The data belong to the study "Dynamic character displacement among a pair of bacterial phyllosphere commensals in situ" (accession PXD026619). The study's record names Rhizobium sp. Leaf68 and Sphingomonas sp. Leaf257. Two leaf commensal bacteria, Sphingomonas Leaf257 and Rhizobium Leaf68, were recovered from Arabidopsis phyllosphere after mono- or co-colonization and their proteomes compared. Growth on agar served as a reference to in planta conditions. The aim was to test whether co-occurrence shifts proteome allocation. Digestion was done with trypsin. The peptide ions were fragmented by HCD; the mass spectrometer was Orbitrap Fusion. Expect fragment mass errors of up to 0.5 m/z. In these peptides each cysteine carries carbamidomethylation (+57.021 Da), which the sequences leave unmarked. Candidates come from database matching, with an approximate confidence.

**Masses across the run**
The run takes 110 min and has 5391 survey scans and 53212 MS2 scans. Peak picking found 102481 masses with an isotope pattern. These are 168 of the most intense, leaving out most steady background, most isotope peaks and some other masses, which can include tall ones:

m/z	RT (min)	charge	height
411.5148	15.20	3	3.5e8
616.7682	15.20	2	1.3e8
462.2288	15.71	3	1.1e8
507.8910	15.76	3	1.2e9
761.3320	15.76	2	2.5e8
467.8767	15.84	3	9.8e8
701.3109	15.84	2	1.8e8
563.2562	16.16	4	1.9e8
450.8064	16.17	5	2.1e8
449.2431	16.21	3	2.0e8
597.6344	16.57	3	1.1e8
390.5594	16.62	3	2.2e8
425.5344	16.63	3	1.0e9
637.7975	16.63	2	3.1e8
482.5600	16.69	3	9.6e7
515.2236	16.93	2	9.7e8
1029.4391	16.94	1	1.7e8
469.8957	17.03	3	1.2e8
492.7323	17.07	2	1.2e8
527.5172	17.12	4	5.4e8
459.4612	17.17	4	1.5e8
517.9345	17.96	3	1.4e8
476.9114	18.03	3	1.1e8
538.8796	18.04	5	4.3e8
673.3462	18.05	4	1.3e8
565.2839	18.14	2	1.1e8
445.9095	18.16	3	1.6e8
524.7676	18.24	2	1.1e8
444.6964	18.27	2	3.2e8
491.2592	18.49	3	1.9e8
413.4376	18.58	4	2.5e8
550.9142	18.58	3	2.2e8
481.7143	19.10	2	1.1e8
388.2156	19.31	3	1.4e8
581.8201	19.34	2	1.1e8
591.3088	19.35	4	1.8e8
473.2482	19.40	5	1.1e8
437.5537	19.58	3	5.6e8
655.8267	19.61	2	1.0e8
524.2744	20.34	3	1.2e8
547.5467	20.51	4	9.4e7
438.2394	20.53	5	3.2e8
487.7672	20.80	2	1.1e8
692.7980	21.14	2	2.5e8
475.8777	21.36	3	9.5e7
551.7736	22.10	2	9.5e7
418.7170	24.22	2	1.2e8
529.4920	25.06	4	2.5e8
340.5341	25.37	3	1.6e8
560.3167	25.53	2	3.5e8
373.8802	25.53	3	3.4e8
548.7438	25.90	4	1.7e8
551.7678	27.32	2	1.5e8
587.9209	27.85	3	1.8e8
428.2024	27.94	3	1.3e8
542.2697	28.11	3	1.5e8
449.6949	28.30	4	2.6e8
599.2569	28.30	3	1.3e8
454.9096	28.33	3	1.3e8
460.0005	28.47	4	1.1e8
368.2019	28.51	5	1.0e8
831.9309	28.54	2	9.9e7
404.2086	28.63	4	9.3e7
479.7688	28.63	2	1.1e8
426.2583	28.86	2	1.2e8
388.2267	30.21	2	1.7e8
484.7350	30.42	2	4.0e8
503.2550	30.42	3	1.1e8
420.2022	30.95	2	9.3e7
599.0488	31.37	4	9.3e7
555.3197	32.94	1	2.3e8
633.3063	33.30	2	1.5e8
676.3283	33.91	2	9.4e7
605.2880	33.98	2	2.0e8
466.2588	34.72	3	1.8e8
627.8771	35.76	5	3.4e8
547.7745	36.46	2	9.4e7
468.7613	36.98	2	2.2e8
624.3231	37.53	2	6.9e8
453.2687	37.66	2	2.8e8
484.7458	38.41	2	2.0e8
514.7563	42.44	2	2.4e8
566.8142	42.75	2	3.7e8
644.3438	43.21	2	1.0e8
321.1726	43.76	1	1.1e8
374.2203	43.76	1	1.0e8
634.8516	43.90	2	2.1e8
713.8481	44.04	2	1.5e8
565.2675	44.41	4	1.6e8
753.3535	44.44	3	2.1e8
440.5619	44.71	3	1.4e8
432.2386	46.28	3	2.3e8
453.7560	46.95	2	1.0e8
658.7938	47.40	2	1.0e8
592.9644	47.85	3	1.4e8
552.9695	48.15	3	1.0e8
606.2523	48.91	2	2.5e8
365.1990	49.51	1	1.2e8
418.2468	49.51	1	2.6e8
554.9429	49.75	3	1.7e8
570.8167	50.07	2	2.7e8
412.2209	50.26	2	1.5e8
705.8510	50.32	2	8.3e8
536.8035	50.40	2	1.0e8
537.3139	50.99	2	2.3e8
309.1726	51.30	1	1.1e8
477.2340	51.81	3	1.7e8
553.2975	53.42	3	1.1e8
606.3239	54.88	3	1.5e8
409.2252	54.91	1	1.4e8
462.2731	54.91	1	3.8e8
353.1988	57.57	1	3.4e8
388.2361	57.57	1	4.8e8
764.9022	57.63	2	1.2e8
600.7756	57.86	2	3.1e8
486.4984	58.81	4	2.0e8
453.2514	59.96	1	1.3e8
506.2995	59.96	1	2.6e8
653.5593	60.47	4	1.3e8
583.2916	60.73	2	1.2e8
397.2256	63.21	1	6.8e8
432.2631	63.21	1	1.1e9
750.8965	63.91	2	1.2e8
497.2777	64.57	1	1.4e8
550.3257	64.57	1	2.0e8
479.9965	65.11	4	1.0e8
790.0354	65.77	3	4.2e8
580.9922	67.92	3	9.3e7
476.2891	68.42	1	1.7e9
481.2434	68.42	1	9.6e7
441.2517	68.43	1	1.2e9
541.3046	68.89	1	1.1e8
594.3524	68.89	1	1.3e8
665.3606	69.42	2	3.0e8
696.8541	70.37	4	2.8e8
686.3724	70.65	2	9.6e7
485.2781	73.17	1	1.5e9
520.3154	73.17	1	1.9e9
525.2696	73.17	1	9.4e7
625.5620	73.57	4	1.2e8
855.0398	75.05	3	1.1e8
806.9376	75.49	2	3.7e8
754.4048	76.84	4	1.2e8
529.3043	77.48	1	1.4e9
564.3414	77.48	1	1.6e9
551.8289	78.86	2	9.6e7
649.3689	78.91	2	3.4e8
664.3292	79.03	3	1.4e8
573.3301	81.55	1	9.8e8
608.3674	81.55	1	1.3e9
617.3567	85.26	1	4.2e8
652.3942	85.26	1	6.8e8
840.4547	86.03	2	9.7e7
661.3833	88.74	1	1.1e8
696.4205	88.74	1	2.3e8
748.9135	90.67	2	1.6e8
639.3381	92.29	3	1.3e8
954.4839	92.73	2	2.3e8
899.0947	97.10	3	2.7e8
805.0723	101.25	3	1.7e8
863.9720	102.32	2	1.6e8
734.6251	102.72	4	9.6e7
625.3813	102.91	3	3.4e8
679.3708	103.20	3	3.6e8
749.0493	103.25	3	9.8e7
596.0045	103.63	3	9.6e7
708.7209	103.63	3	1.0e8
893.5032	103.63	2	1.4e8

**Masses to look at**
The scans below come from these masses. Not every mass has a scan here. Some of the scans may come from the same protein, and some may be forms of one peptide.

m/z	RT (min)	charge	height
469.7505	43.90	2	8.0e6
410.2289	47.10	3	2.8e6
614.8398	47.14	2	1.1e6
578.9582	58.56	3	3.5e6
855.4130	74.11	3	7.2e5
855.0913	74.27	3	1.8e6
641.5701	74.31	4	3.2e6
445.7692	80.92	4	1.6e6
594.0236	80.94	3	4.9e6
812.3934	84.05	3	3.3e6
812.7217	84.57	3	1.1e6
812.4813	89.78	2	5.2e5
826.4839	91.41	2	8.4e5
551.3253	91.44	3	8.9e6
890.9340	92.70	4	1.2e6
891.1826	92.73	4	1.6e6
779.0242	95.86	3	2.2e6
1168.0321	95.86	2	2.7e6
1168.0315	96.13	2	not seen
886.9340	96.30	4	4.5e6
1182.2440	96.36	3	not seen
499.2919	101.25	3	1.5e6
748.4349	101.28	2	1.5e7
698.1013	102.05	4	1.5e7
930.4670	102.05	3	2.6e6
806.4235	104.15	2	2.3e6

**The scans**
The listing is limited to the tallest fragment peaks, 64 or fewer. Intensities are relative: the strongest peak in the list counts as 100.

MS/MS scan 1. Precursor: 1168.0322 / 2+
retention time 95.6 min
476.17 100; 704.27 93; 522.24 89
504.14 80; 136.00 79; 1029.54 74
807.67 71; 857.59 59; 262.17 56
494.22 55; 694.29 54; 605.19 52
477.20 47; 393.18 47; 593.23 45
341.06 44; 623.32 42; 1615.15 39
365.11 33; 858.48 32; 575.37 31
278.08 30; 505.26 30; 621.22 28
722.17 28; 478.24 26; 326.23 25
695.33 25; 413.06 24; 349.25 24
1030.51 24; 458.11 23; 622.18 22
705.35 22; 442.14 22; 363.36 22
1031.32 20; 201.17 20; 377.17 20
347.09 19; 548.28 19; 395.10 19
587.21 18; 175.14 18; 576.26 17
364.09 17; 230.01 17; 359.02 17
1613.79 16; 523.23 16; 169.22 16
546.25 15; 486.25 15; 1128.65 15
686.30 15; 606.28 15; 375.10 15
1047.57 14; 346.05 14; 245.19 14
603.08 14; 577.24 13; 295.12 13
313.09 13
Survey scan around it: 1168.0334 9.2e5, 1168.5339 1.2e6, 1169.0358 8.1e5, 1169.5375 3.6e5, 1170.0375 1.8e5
Peak assignments:
  136.00 imm Y
  175.14 y1
  245.19 b2 or y2-NH3
  262.17 y2
  341.06 b4-H2O
  359.02 b4
  375.10 y3
  494.22 a5
  504.14 b5-H2O
  505.26 b5-H2O iso1
  522.24 y4 or b5
  593.23 a6
  603.08 b6-H2O
  621.22 b6
  623.32 y5
  694.29 y6
  695.33 y6 iso1
  704.27 b7-H2O
  705.35 b7-H2O iso1
  722.17 b7
  807.67 y14^2
  857.59 y7
  858.48 y7 iso1
  1029.54 y9
  1030.51 y9 iso1
  1047.57 b10
  1128.65 y10
  1613.79 y14
Proposed peptide: EDGGYVTPVECVGDYATFISR
Estimated confidence: highly likely, 90%
Other contenders: EDGGYVTPVECVGDYAFTISR - less likely, 10%
Two adjacent residues could be the other way round.

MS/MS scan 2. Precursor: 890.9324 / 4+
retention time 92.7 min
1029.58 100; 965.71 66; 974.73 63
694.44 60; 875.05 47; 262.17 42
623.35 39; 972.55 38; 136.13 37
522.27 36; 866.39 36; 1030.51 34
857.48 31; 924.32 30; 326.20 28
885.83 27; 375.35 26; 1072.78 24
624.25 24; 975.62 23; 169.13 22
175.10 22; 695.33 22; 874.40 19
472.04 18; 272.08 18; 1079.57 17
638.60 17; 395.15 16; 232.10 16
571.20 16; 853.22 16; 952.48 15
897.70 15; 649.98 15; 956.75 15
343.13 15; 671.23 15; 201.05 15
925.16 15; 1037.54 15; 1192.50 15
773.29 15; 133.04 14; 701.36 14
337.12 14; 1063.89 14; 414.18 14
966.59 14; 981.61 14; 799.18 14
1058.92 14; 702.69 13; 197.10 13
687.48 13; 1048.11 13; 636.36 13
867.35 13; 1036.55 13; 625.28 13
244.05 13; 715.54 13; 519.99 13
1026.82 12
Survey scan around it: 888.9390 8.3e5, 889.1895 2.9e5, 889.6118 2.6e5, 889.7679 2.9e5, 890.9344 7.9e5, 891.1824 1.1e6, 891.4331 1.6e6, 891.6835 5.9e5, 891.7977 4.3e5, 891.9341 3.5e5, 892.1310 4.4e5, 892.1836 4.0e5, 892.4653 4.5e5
Against scan 1, this peptide measures about 1225.65 Da heavier. Shared peaks include scan 1's y1, y2, y3, y5, y6, y7 and y9.
Peak assignments:
  136.13 imm Y
  175.10 y1
  201.05 b2
  262.17 y2
  337.12 b4-H2O
  375.35 y3
  522.27 y4
  623.35 y5
  694.44 y6
  695.33 y6 iso1
  857.48 y7
  874.40 b16^2
  924.32 b17^2
  956.75 b26^3
  965.71 b18-H2O^2
  972.55 y8
  974.73 b18^2
  1029.58 y9
  1030.51 y9 iso1
  1072.78 b20^2
Proposed peptide: EAPGVM[Oxidation]LIDKREDGGYVTPVECVGDYATFISR
Estimated confidence: highly likely, 90%

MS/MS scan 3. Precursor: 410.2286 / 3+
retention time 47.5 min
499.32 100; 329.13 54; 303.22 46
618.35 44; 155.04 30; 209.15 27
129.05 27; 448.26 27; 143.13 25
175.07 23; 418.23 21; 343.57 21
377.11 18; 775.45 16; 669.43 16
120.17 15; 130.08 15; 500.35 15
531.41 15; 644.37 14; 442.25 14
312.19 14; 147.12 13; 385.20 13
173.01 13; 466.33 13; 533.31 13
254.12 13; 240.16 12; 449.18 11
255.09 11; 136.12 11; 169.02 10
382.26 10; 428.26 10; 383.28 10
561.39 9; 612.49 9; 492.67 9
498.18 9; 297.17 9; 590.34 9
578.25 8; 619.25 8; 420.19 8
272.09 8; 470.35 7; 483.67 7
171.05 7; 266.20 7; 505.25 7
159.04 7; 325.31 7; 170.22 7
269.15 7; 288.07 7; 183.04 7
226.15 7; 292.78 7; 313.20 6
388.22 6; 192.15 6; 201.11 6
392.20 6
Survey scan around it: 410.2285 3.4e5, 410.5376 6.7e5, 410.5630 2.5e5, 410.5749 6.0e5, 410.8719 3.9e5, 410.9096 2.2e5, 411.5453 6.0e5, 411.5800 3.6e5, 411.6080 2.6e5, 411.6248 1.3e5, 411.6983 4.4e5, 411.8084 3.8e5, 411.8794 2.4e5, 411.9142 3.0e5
Peak assignments:
  173.01 a2
  175.07 y1
  183.04 b2-H2O
  201.11 b2
  266.20 y4^2
  303.22 y2
  388.22 y6^2
  418.23 y3
  466.33 y8^2
  531.41 y4
  644.37 y5
  775.45 y6
Proposed peptide: EAPGVMLIDKR
Estimated confidence: almost certain, 99%

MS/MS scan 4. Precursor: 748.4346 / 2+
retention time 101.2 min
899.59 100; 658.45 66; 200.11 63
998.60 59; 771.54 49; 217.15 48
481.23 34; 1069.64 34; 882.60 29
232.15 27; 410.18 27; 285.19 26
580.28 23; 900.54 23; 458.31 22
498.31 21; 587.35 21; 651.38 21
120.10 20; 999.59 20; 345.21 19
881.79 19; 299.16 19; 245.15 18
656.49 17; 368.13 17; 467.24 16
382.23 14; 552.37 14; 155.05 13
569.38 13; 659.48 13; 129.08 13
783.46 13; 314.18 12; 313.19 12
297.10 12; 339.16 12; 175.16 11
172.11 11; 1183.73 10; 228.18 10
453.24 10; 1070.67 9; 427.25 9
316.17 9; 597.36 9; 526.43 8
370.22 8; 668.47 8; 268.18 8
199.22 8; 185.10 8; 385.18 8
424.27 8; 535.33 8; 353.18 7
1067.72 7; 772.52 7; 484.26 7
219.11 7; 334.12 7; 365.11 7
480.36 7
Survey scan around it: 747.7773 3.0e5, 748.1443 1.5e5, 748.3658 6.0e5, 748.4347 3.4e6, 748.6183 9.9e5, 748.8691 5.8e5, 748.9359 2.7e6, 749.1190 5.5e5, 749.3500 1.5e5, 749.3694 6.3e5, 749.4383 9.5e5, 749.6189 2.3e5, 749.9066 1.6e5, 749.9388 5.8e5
Peak assignments:
  129.08 b2
  172.11 a3
  175.16 y1
  200.11 b3
  232.15 y2
  285.19 a4
  313.19 b4
  345.21 y3
  410.18 b5-NH3
  427.25 b5
  458.31 y4
  480.36 b6-H2O
  481.23 b6-NH3
  498.31 b6
  535.33 y10^2
  569.38 y5-H2O or a7
  580.28 b7-NH3
  587.35 y5
  597.36 b7
  658.45 y6
  659.48 y6 iso1
  771.54 y7
  772.52 y7 iso1
  899.59 y8
  900.54 y8 iso1
  998.60 y9
  999.59 y9 iso1
  1069.64 y10
  1070.67 y10 iso1
  1183.73 y11
Proposed peptide: GAALNAVQIAELLGR
Estimated confidence: almost certain, 99%

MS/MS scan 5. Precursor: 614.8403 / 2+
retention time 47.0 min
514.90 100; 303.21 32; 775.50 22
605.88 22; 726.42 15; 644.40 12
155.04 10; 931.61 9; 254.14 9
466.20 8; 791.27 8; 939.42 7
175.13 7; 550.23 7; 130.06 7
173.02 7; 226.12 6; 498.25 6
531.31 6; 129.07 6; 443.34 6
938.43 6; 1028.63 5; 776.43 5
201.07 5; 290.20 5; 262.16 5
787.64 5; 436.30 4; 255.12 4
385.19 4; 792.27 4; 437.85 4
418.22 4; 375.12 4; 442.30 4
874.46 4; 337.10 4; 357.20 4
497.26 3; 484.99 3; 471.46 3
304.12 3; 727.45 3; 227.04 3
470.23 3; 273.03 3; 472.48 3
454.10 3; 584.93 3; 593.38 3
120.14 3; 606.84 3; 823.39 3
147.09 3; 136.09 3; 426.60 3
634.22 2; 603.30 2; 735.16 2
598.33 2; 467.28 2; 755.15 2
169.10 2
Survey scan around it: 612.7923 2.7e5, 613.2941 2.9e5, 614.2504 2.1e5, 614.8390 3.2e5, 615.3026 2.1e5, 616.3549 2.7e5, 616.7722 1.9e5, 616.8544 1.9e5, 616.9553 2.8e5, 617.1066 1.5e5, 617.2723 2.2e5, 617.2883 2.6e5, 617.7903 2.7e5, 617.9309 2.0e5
Same neutral mass as scan 3, in a different charge state and at about the same time. Recurring here: scan 3's b2, y1, y2, y3, y4, y5, y6 and y8^2.
Peak assignments:
  173.02 a2
  175.13 y1
  201.07 b2
  303.21 y2
  337.10 b4-H2O
  418.22 y3
  436.30 b5-H2O
  466.20 y8^2
  514.90 y9^2
  531.31 y4
  605.88 parent-H2O^2
  644.40 y5
  775.50 y6
  776.43 y6 iso1
  874.46 y7
  931.61 y8
  1028.63 y9
Proposed peptide: EAPGVMLIDKR
Estimated confidence: almost certain, 99%

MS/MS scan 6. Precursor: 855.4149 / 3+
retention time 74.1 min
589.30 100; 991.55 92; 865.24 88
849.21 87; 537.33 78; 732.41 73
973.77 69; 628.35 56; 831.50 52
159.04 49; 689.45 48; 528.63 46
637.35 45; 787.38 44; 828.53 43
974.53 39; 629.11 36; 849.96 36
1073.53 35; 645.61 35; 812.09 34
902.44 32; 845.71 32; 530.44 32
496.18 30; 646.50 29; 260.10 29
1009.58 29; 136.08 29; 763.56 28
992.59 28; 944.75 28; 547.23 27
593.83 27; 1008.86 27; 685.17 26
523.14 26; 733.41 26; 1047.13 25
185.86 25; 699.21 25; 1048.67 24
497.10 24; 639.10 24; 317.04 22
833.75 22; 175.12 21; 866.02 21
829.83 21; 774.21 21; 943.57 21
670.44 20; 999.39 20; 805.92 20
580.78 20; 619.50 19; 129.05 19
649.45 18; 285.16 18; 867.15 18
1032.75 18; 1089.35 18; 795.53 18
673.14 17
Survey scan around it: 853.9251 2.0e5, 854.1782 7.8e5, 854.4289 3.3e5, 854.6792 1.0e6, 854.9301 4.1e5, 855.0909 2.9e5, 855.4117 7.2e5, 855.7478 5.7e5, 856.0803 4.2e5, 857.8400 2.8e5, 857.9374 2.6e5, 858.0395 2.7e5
Peak assignments:
  129.05 y1-H2O or b2^2
  159.04 imm W
  285.16 y2-H2O or b5-H2O^2
  530.44 y4
  537.33 b10^2
  589.30 y9^2
  593.83 b11^2
  628.35 b12-H2O^2 or y5-NH3
  637.35 b12^2
  670.44 b6-H2O
  689.45 y11^2
  732.41 y6
  733.41 y6 iso1
  787.38 b7 or b14^2
  831.50 y7
  849.21 parent-H2O^3
  902.44 b8
  991.55 y8
  992.59 y8 iso1
  999.39 b9-NH3
  1032.75 y18^2
  1073.53 b10
Proposed peptide: VREDSTVDNGLSLWCVSDNLRK isolated at M+1
Estimated confidence: more likely than not, 70%
Other contenders: VREDSTVDN[Deamidated]GLSLWCVSDNLRK - less likely, 10%

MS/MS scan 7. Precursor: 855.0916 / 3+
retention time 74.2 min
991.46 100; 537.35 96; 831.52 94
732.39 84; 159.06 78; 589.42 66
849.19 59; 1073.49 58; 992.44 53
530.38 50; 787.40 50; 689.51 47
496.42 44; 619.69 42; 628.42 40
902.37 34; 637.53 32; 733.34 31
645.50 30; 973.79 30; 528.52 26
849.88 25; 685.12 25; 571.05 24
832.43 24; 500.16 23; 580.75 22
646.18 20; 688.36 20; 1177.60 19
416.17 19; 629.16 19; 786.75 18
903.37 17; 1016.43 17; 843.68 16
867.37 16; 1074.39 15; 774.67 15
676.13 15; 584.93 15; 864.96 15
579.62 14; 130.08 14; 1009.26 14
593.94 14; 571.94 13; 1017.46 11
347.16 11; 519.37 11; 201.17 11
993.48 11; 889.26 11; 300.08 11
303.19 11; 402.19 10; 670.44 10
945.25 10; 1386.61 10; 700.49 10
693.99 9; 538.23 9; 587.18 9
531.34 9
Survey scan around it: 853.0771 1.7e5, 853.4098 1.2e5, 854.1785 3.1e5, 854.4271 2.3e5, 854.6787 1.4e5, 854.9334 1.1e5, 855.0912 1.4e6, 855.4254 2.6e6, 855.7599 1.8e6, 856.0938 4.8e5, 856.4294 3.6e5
Peak assignments:
  130.08 y1-NH3
  159.06 imm W
  303.19 y2
  416.17 y3 or y7^2
  496.42 y8^2
  500.16 b4
  530.38 y4
  531.34 y4 iso1
  537.35 b10^2
  584.93 b11-H2O^2
  587.18 b5
  589.42 y9^2
  593.94 b11^2
  628.42 b12-H2O^2 or y5-NH3
  637.53 b12^2
  645.50 y5
  688.36 b6
  689.51 y11^2
  693.99 b13^2
  732.39 y6
  733.34 y6 iso1
  774.67 y13^2
  786.75 b14^2
  787.40 b7
  831.52 y7
  832.43 y7 iso1
  849.19 parent-H2O^3
  867.37 b15^2
  889.26 y15^2
  902.37 b8
  903.37 b8 iso1
  991.46 y8
  992.44 y8 iso1
  1016.43 b9
  1073.49 b10
  1177.60 y9
  1386.61 b13
Proposed peptide: VREDSTVDNGLSLWCVSDNLRK
Estimated confidence: almost certain, 99%

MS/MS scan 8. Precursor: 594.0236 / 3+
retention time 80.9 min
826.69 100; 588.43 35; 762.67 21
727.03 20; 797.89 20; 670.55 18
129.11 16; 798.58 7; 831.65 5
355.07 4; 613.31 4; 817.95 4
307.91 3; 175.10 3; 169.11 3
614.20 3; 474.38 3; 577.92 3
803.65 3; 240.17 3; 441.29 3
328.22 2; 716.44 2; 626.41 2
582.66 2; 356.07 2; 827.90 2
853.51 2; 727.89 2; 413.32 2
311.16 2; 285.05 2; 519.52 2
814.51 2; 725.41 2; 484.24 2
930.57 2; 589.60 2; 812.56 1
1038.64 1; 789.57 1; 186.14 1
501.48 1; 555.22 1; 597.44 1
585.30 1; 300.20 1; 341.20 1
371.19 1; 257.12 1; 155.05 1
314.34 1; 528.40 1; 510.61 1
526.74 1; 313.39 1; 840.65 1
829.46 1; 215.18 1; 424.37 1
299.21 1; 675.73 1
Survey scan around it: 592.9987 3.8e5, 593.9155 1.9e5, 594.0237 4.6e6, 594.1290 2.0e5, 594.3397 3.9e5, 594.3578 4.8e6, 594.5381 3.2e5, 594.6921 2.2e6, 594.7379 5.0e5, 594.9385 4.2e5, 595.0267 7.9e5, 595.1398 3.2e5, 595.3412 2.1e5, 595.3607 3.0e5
Peak assignments:
  129.11 b3^2
  169.11 b2-NH3
  175.10 y1
  240.17 b3-NH3
  307.91 y5^2
  328.22 b4
  441.29 b5
  577.92 y10^2
  588.43 parent-H2O^3
  613.31 y11^2
  626.41 b7
  670.55 y12^2
  716.44 b15-H2O^2
  727.03 y13^2
  762.67 y14^2
  797.89 y15^2
  803.65 b16^2
  826.69 y16^2
  853.51 b9
Proposed peptide: KGAALNAVQIAELLGRR
Estimated confidence: almost certain, 99%

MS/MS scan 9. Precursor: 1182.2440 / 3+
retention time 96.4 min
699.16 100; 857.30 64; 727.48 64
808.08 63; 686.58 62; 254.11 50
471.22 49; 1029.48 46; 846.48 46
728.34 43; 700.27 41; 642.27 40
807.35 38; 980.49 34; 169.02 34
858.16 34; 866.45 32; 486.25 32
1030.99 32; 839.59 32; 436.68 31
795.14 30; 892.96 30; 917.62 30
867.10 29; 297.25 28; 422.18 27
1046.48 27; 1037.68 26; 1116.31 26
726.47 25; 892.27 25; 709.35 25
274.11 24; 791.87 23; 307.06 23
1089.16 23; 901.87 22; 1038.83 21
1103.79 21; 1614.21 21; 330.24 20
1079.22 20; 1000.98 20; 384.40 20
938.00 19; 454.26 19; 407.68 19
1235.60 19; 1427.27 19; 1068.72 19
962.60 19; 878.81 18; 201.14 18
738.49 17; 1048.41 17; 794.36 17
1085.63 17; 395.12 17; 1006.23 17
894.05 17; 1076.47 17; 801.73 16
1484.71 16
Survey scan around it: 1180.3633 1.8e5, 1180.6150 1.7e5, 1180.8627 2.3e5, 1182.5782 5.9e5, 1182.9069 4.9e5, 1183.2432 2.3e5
Relative to scan 2, this peptide measures about 15.99 Da lighter. Shared peaks include scan 2's b2, y7 and y9. Moved by the same mass, divided by the ion's charge: that scan's b16^2 to 866.45.
Peak assignments:
  201.14 b2
  454.26 b5
  709.35 y12^2
  807.35 y14^2
  839.59 b23^3
  857.30 y7
  858.16 y7 iso1
  866.45 b16^2
  1006.23 b19-H2O^2
  1029.48 y9
  1046.48 y19^2
  1103.79 y20^2
Proposed peptide: EAPGVMLIDKREDGGYVTPVECVGDYATFISR
Estimated confidence: highly likely, 90%

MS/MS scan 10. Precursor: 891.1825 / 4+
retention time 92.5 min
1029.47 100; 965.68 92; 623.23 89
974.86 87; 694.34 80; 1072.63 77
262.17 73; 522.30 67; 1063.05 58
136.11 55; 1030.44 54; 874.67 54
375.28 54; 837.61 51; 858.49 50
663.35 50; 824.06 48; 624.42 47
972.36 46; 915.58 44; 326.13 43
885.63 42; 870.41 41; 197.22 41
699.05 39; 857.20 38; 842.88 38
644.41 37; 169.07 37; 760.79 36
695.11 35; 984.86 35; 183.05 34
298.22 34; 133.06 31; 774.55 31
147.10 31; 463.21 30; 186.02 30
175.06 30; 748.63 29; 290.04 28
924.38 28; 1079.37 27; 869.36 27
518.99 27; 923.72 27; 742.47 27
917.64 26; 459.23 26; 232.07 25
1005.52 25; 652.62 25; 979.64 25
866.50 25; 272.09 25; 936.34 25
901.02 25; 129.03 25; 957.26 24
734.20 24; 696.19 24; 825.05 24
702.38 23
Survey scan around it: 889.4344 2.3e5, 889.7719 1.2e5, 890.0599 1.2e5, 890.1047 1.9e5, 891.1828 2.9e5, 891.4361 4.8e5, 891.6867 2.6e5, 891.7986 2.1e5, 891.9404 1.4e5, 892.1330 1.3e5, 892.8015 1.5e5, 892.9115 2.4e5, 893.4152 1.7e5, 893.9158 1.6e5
Peak assignments:
  136.11 imm Y
  175.06 y1
  183.05 b2-H2O
  262.17 y2
  298.22 b3
  375.28 y3
  522.30 y4
  623.23 y5
  624.42 y5 iso1
  694.34 y6
  874.67 b16^2
  924.38 b9-H2O or b17^2
  972.36 y8
  974.86 b18^2
  1029.47 y9
  1030.44 y9 iso1
  1063.05 b29^3
  1072.63 b20^2
Proposed peptide: EAPGVM[Oxidation]LIDKREDGGYVTPVECVGDYATFISR isolated at M+1
Estimated confidence: highly likely, 85%

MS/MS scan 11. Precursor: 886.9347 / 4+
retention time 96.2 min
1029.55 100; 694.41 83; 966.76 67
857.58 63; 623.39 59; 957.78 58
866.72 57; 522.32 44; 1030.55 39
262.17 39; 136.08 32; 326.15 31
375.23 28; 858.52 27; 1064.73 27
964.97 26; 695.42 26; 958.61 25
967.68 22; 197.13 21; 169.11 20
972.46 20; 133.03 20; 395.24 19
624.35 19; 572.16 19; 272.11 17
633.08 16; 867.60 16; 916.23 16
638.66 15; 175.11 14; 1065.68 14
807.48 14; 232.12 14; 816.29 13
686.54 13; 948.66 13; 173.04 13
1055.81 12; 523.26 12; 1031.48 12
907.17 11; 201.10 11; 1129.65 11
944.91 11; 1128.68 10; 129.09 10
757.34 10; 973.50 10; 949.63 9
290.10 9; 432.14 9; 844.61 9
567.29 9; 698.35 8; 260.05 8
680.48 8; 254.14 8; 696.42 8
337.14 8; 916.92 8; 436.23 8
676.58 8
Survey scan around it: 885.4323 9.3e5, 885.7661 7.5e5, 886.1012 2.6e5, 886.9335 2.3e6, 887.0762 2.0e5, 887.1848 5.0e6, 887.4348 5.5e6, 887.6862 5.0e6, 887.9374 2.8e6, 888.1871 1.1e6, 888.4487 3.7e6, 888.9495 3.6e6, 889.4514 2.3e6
Same neutral mass as scan 9, in a different charge state and at about the same time. Recurring here: that scan's b2, b16^2, y9 and y14^2.
Peak assignments:
  136.08 imm Y
  173.04 a2
  175.11 y1
  201.10 b2
  262.17 y2
  337.14 b4-H2O
  375.23 y3
  436.23 b5-H2O
  522.32 y4
  523.26 y4 iso1
  567.29 b6-H2O
  623.39 y5
  624.35 y5 iso1
  676.58 y6-H2O
  694.41 y6
  695.42 y6 iso1
  698.35 b7
  807.48 y14^2
  857.58 y7 or b16-H2O^2
  866.72 b16^2
  916.23 b17^2
  957.78 b18-H2O^2
  966.76 b18^2
  972.46 y8
  973.50 y8 iso1
  1029.55 y9
  1030.55 y9 iso1
  1055.81 b20-H2O^2
  1064.73 b20^2
  1128.68 y10
Proposed peptide: EAPGVMLIDKREDGGYVTPVECVGDYATFISR
Estimated confidence: almost certain, 99%

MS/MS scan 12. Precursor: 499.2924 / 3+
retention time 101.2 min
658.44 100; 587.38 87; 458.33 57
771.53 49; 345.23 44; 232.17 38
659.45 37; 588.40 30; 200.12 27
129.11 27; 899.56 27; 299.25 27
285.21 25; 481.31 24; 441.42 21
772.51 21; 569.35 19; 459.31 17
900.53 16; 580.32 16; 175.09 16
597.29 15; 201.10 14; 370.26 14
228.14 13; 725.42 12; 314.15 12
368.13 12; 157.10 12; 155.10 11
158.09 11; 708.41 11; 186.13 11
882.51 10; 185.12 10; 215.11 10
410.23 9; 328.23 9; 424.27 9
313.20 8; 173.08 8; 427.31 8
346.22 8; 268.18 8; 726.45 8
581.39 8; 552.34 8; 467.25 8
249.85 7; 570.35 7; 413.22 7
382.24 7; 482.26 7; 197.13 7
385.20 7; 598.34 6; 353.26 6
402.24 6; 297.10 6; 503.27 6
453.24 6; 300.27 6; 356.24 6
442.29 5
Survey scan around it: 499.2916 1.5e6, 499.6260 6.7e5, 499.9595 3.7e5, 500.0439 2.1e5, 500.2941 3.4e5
Same neutral mass as scan 4, in a different charge state and at about the same time. The peaks in common include that scan's y1, y2, y3, y4, y5, y6, y7 and y8.
Peak assignments:
  129.11 b2
  157.10 y1-H2O or b4^2
  175.09 y1
  200.12 b3
  215.11 y2-NH3
  232.17 y2
  299.25 b7^2
  313.20 b4
  328.23 y3-NH3
  345.23 y3
  410.23 b5-NH3
  427.31 b5
  458.33 y4
  459.31 y4 iso1
  481.31 b6-NH3
  482.26 b6-NH3 iso1
  569.35 y5-H2O
  587.38 y5
  588.40 y5 iso1
  597.29 b7
  598.34 b7 iso1
  658.44 y6
  659.45 y6 iso1
  708.41 b8-NH3
  725.42 b8
  771.53 y7
  772.51 y7 iso1
  882.51 y8-NH3
  899.56 y8
  900.53 y8 iso1
Proposed peptide: GAALNAVQIAELLGR
Estimated confidence: almost certain, 99%

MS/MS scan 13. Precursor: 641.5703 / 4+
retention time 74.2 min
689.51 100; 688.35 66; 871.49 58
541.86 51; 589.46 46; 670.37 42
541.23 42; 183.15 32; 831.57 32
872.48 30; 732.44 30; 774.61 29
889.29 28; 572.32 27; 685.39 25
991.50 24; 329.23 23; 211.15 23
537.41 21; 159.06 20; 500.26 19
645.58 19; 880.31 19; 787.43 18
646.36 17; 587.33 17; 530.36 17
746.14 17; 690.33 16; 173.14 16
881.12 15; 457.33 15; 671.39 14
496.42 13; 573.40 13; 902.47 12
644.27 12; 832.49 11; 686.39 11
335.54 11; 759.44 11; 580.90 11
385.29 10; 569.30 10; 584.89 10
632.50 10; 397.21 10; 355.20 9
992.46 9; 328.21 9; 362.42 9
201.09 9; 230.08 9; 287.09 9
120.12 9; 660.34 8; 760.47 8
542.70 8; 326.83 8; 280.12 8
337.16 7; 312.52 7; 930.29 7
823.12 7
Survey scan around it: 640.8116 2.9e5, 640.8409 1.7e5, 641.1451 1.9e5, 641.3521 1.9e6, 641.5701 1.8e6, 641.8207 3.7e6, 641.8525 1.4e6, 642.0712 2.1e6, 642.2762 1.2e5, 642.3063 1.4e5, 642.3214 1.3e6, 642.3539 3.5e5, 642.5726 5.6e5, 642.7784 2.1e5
Same neutral mass as scan 7, at another charge and at about the same time. Shared peaks include scan 7's y4, y6, y8, y8^2, y9^2, y11^2, y13^2 and y15^2.
Peak assignments:
  159.06 imm W
  385.29 b3
  496.42 y8^2
  500.26 b4
  530.36 y4
  537.41 b10^2
  569.30 b5-H2O
  584.89 b11-H2O^2
  587.33 b5
  589.46 y9^2
  670.37 b6-H2O
  671.39 b6-H2O iso1
  688.35 b6
  689.51 y11^2
  732.44 y6
  746.14 y12^2
  759.44 a7
  774.61 y13^2
  787.43 b7
  831.57 y7 or y14^2
  889.29 y15^2
  902.47 b8
  991.50 y8
  992.46 y8 iso1
Proposed peptide: VREDSTVDNGLSLWCVSDNLRK
Estimated confidence: almost certain, 99%

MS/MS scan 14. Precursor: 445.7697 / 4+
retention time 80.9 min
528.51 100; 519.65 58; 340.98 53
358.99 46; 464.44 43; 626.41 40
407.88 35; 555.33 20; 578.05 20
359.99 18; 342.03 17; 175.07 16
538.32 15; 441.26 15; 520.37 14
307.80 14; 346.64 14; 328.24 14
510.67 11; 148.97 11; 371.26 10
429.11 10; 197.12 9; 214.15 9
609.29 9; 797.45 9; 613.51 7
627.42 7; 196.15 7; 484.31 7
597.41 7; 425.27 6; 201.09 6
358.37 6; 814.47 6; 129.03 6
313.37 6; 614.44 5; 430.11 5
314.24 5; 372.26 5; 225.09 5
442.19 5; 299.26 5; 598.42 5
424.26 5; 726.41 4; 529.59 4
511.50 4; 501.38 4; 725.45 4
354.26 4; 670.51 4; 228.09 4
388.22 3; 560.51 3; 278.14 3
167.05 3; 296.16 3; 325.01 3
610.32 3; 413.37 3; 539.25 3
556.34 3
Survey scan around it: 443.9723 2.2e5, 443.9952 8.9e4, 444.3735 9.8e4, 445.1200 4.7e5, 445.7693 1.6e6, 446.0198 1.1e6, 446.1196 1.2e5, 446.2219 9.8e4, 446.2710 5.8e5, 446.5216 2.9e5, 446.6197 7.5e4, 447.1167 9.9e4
The same neutral mass as scan 8, at another charge and at about the same time. The peaks in common include that scan's b4, b5, b7, y1, y5^2, y10^2, y11^2 and y12^2.
Peak assignments:
  175.07 y1
  278.14 b6^2
  307.80 y5^2
  328.24 b4
  371.26 y3-NH3
  388.22 y3
  407.88 y7^2
  424.26 b5-NH3
  441.26 b5
  442.19 b5 iso1
  464.44 y8^2
  501.38 y4
  519.65 b11^2
  528.51 y9^2
  538.32 b6-NH3
  539.25 b6-NH3 iso1
  555.33 b6
  556.34 b6 iso1
  578.05 y10^2
  597.41 y5-NH3
  609.29 b7-NH3
  610.32 b7-NH3 iso1
  613.51 y11^2
  626.41 b7
  627.42 b7 iso1
  670.51 y12^2
  726.41 y6-NH3
  797.45 y7-NH3
  814.47 y7
Proposed peptide: KGAALNAVQIAELLGRR
Estimated confidence: almost certain, 99%

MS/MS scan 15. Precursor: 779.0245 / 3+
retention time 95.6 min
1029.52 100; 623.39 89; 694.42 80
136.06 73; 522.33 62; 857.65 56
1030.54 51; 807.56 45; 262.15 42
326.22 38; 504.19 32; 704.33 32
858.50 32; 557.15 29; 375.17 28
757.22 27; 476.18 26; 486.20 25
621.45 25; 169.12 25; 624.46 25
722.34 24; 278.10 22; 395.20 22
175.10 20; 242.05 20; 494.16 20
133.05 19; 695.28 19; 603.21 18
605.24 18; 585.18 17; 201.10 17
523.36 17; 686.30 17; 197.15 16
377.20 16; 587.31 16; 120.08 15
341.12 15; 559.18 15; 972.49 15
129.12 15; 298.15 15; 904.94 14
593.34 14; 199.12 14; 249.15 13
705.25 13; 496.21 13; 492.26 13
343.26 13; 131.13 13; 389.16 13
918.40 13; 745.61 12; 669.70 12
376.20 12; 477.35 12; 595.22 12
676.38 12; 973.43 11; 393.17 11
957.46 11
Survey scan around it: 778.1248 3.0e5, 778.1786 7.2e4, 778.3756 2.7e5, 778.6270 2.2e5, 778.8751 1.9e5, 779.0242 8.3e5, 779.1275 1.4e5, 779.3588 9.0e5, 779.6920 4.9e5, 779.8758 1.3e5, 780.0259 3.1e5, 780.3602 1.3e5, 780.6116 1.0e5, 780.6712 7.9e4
The same neutral mass as scan 1, at another charge and at about the same time. Recurring here: scan 1's b7, y1, y2, y3, y5, y6, y9 and y14^2.
Peak assignments:
  120.08 imm F
  136.06 imm Y
  175.10 y1
  262.15 y2
  341.12 b4-H2O
  375.17 y3
  504.19 b5-H2O
  522.33 y4
  523.36 y4 iso1
  623.39 y5
  624.46 y5 iso1
  676.38 y6-H2O
  694.42 y6
  695.28 y6 iso1
  704.33 b7-H2O
  705.25 b7-H2O iso1
  722.34 b7
  807.56 y14^2
  857.65 y7 or y15^2
  918.40 b9
  972.49 y8
  973.43 y8 iso1
  1029.52 y9
  1030.54 y9 iso1
Proposed peptide: EDGGYVTPVECVGDYATFISR
Estimated confidence: almost certain, 99%

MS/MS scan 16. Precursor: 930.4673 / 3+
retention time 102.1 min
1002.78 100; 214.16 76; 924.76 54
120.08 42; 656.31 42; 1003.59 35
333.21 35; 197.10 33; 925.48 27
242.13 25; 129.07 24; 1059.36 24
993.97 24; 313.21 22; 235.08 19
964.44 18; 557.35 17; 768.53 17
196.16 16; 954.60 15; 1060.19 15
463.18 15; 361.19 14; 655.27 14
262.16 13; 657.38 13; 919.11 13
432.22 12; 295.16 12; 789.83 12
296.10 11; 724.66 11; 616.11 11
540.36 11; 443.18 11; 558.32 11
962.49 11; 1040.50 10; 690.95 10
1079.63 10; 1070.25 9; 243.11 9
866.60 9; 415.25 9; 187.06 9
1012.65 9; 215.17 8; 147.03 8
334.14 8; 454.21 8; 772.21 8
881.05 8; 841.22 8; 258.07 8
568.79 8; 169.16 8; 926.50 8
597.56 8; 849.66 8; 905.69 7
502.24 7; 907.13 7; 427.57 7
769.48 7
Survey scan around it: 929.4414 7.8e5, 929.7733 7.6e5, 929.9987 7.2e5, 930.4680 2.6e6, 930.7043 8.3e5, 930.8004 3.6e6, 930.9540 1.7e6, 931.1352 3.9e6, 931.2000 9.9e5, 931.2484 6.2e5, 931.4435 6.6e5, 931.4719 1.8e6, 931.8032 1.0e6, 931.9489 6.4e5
Peak assignments:
  120.08 imm F
  129.07 y1-H2O
  147.03 y1
  214.16 a2
  242.13 b2
  295.16 b3-H2O
  313.21 b3
  333.21 y2
  432.22 a4
  443.18 b4-NH3
  454.21 y7^2
  540.36 y9^2
  557.35 b5-NH3
  655.27 b6-H2O
  656.31 b6-NH3
  657.38 b6-NH3 iso1
  768.53 b7-H2O
  924.76 parent-H2O^3
  964.44 y8
  1002.78 y17^2
  1059.36 y18^2
  1079.63 y9
Proposed peptide: QIAFNVIPHIDSFLDDGSTKEEWK
Estimated confidence: highly likely, 90%

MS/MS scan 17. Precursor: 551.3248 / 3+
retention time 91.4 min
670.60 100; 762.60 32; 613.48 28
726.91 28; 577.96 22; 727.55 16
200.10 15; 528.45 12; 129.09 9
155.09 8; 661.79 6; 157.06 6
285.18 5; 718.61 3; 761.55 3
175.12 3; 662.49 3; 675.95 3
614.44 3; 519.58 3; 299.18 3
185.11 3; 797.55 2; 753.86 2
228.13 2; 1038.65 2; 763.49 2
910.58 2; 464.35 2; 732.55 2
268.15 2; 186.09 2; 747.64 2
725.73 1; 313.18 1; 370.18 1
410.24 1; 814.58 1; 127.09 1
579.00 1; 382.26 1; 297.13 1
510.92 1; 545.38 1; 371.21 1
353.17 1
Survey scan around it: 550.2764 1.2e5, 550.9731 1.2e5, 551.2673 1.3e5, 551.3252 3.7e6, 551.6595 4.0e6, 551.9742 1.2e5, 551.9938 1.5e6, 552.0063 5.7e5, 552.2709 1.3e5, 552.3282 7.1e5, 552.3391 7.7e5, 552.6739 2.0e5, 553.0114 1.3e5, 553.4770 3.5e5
Relative to scan 8, the neutral mass is about 128.10 Da lighter. The peaks in common include that scan's y1, y10^2, y11^2, y12^2, y13^2 and y14^2. Moved by the same mass: that scan's b4 to 200.10 (b3 here).
Peak assignments:
  129.09 b2
  175.12 y1
  200.10 b3
  285.18 a4
  464.35 y8^2
  528.45 y9^2
  577.96 y10^2
  613.48 y11^2
  670.60 y12^2
  726.91 y13^2
  762.60 y14^2
  797.55 y7-NH3
  910.58 y8-NH3
  1038.65 b11
Proposed peptide: GAALNAVQIAELLGRR
Estimated confidence: almost certain, 99%

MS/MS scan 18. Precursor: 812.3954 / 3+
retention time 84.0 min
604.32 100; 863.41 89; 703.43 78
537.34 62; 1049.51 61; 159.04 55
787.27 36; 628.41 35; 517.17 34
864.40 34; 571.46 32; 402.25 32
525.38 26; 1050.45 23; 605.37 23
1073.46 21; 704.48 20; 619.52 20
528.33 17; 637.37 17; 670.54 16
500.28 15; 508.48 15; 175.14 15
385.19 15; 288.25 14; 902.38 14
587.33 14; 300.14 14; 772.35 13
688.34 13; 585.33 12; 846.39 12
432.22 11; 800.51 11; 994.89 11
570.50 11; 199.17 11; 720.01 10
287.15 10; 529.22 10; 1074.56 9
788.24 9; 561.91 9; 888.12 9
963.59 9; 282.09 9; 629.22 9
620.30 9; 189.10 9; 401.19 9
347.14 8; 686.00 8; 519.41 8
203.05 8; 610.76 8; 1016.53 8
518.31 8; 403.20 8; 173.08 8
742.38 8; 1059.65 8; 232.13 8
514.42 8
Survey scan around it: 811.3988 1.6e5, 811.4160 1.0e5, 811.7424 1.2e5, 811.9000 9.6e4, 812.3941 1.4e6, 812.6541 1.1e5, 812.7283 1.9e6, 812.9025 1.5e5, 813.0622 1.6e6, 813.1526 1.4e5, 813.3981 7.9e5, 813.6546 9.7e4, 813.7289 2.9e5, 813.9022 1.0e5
Relative to scan 13, the neutral mass is about 128.09 Da lighter. The peaks in common include scan 13's b3, b4, b5, b6, b8 and b10^2. Shifted by that mass, divided by the ion's charge: scan 13's y4 to 402.25 (y3 here), y6 to 604.32 (y5 here), y8 to 863.41 (y7 here), y8^2 to 432.22 (y7^2 here), y9^2 to 525.38 (y8^2 here).
Peak assignments:
  159.04 imm W
  175.14 y1
  288.25 y2
  385.19 b3
  402.25 y3
  403.20 y3 iso1
  432.22 y7^2
  500.28 b4
  517.17 y4
  518.31 y4 iso1
  525.38 y8^2
  528.33 b10-H2O^2
  537.34 b10^2
  587.33 b5
  604.32 y5
  605.37 y5 iso1
  628.41 b12-H2O^2
  637.37 b12^2
  688.34 b6
  703.43 y6
  704.48 y6 iso1
  787.27 b14^2 or b7
  846.39 y7-NH3
  863.41 y7
  864.40 y7 iso1
  902.38 b8
  1016.53 b9
  1049.51 y8
  1050.45 y8 iso1
  1073.46 b10
Proposed peptide: VREDSTVDNGLSLWCVSDNLR
Estimated confidence: almost certain, 99%

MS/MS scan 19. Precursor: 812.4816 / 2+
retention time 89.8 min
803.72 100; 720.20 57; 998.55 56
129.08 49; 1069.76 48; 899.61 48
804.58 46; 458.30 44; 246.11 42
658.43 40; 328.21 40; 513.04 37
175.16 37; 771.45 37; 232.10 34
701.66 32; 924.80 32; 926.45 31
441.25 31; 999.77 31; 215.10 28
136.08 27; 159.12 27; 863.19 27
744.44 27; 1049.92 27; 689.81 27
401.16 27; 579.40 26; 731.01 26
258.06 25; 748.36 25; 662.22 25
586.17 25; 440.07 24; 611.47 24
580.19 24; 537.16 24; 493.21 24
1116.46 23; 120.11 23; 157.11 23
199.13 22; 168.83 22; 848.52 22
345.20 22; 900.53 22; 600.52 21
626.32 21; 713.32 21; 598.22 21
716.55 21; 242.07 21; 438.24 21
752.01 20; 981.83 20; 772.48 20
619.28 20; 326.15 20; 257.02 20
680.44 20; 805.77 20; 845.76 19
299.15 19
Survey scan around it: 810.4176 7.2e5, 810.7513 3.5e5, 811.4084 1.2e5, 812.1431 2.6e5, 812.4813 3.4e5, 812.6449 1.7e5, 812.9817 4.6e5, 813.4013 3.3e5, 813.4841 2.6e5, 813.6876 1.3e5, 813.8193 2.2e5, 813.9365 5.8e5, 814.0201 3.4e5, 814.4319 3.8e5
Compared with scan 12, this peptide measures about 128.09 Da heavier. The peaks in common include scan 12's y1, y2, y3, y4, y6, y7 and y8. Shifted by that mass: scan 12's b2 to 257.02 (b3 here), b3 to 328.21 (b4 here), b4 to 441.25 (b5 here).
Peak assignments:
  157.11 y1-H2O
  175.16 y1
  215.10 y2-NH3
  232.10 y2
  257.02 b3
  328.21 b4
  345.20 y3
  441.25 b5
  458.30 y4
  626.32 b7
  658.43 y6
  720.20 y14^2
  748.36 y15^2
  771.45 y7
  772.48 y7 iso1
  803.72 parent-H2O^2
  899.61 y8
  900.53 y8 iso1
  998.55 y9
  1069.76 y10
Proposed peptide: KGAALNAVQIAELLGR
Estimated confidence: almost certain, 99%

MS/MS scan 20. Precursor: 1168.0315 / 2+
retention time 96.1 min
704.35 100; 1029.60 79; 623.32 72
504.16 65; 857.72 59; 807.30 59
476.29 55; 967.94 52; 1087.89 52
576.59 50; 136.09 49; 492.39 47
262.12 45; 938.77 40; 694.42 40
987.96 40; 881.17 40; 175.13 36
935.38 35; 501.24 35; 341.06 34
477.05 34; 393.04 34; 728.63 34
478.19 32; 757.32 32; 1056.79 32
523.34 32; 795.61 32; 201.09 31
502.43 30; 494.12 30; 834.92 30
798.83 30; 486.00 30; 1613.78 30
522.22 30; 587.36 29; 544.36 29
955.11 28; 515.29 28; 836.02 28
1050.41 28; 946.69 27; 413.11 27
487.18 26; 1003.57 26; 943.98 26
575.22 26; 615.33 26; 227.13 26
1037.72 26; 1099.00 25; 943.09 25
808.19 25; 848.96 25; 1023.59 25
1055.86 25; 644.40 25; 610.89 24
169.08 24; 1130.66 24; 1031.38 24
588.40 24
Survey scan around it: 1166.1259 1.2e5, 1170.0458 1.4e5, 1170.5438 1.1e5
Same precursor as scan 1. The peaks in common include scan 1's y1, y2, y5, y6, y9, y14 and y14^2.
Peak assignments:
  136.09 imm Y
  175.13 y1
  227.13 b2-H2O
  262.12 y2
  341.06 b4-H2O
  504.16 b5-H2O
  522.22 b5 or y4
  623.32 y5
  694.42 y6
  704.35 b7-H2O
  807.30 y14^2
  848.96 y15-H2O^2
  1029.60 y9
  1613.78 y14
Proposed peptide: EDGGYVTPVECVGDYATFISR
Estimated confidence: more likely than not, 80%
Other contenders: EDGGYVTPVECVGDYAFTISR - less likely, 5%
Two adjacent residues could be the other way round.

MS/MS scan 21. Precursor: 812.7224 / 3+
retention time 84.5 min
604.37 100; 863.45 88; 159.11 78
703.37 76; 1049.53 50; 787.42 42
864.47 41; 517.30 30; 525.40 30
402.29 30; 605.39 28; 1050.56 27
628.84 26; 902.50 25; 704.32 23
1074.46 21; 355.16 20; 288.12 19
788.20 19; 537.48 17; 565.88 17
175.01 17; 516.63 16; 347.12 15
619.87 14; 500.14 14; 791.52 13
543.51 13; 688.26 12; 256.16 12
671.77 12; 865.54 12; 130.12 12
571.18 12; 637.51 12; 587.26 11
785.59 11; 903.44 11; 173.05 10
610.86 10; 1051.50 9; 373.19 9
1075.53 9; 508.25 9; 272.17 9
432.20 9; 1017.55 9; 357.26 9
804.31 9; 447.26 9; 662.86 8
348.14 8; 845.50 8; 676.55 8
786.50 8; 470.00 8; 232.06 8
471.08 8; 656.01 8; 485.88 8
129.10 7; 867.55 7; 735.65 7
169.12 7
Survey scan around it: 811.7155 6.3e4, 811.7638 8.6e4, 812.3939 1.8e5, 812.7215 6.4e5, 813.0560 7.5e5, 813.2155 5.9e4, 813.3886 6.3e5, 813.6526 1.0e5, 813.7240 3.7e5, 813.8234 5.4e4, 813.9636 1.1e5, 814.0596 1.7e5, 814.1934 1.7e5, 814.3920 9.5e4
Against scan 18, the neutral mass is about 0.98 Da heavier. The peaks in common include that scan's y3, y4, y5, y6, y7, y7^2, y8 and y8^2.
Peak assignments:
  159.11 imm W
  175.01 y1
  256.16 b2
  288.12 y2
  357.26 a3
  402.29 y3
  432.20 y7^2
  517.30 y4
  525.40 y8^2
  587.26 b5
  604.37 y5
  605.39 y5 iso1
  628.84 b12-H2O^2
  688.26 b6
  703.37 y6
  704.32 y6 iso1
  787.42 b7 or b14^2
  863.45 y7
  864.47 y7 iso1
  867.55 b15^2
  902.50 b8
  903.44 b8 iso1
  1017.55 b9 or y18-H2O^2
  1049.53 y8
  1050.56 y8 iso1
  1074.46 b10
  1075.53 b10 iso1
Proposed peptide: VREDSTVDN[Deamidated]GLSLWCVSDNLR
Estimated confidence: highly likely, 95%

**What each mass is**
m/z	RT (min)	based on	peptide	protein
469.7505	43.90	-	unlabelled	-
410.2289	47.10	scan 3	EAPGVMLIDKR	asd
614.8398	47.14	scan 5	EAPGVMLIDKR	asd
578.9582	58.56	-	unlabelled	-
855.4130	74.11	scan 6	VREDSTVDNGLSLWCVSDNLRK isolated at M+1 (uncertain)	asd, if the peptide is right
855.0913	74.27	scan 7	VREDSTVDNGLSLWCVSDNLRK	asd
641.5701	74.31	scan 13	VREDSTVDNGLSLWCVSDNLRK	asd
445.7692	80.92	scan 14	KGAALNAVQIAELLGRR	asd
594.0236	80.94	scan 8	KGAALNAVQIAELLGRR	asd
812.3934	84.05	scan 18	VREDSTVDNGLSLWCVSDNLR	asd
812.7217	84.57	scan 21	VREDSTVDN[Deamidated]GLSLWCVSDNLR	asd
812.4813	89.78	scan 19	KGAALNAVQIAELLGR	asd
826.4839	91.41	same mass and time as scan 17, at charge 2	GAALNAVQIAELLGRR	asd
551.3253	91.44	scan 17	GAALNAVQIAELLGRR	asd
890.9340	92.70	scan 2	EAPGVM[Oxidation]LIDKREDGGYVTPVECVGDYATFISR	asd
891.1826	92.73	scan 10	EAPGVM[Oxidation]LIDKREDGGYVTPVECVGDYATFISR isolated at M+1	asd
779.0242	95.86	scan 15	EDGGYVTPVECVGDYATFISR	asd
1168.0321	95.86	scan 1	EDGGYVTPVECVGDYATFISR	asd
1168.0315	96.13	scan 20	EDGGYVTPVECVGDYATFISR (uncertain)	asd, if the peptide is right
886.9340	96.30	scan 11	EAPGVMLIDKREDGGYVTPVECVGDYATFISR	asd
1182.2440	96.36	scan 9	EAPGVMLIDKREDGGYVTPVECVGDYATFISR	asd
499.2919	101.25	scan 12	GAALNAVQIAELLGR	asd
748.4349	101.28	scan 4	GAALNAVQIAELLGR	asd
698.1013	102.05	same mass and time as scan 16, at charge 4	QIAFNVIPHIDSFLDDGSTKEEWK	asd
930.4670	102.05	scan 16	QIAFNVIPHIDSFLDDGSTKEEWK	asd
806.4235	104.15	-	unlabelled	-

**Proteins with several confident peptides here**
- Scans 1, 2, 3, 4, 5, 7, 8, 9, 10, 11, 12, 13, 14, 15, 16, 17, 18, 19 and 21: 10 peptides of Aspartate-semialdehyde dehydrogenase (asd, A0A7Y7QS36, Sphingomonas sanguinis). These scans cover residues 193-216 and 267-336 of its 342 residues. Scans 6 and 20 may belong here too.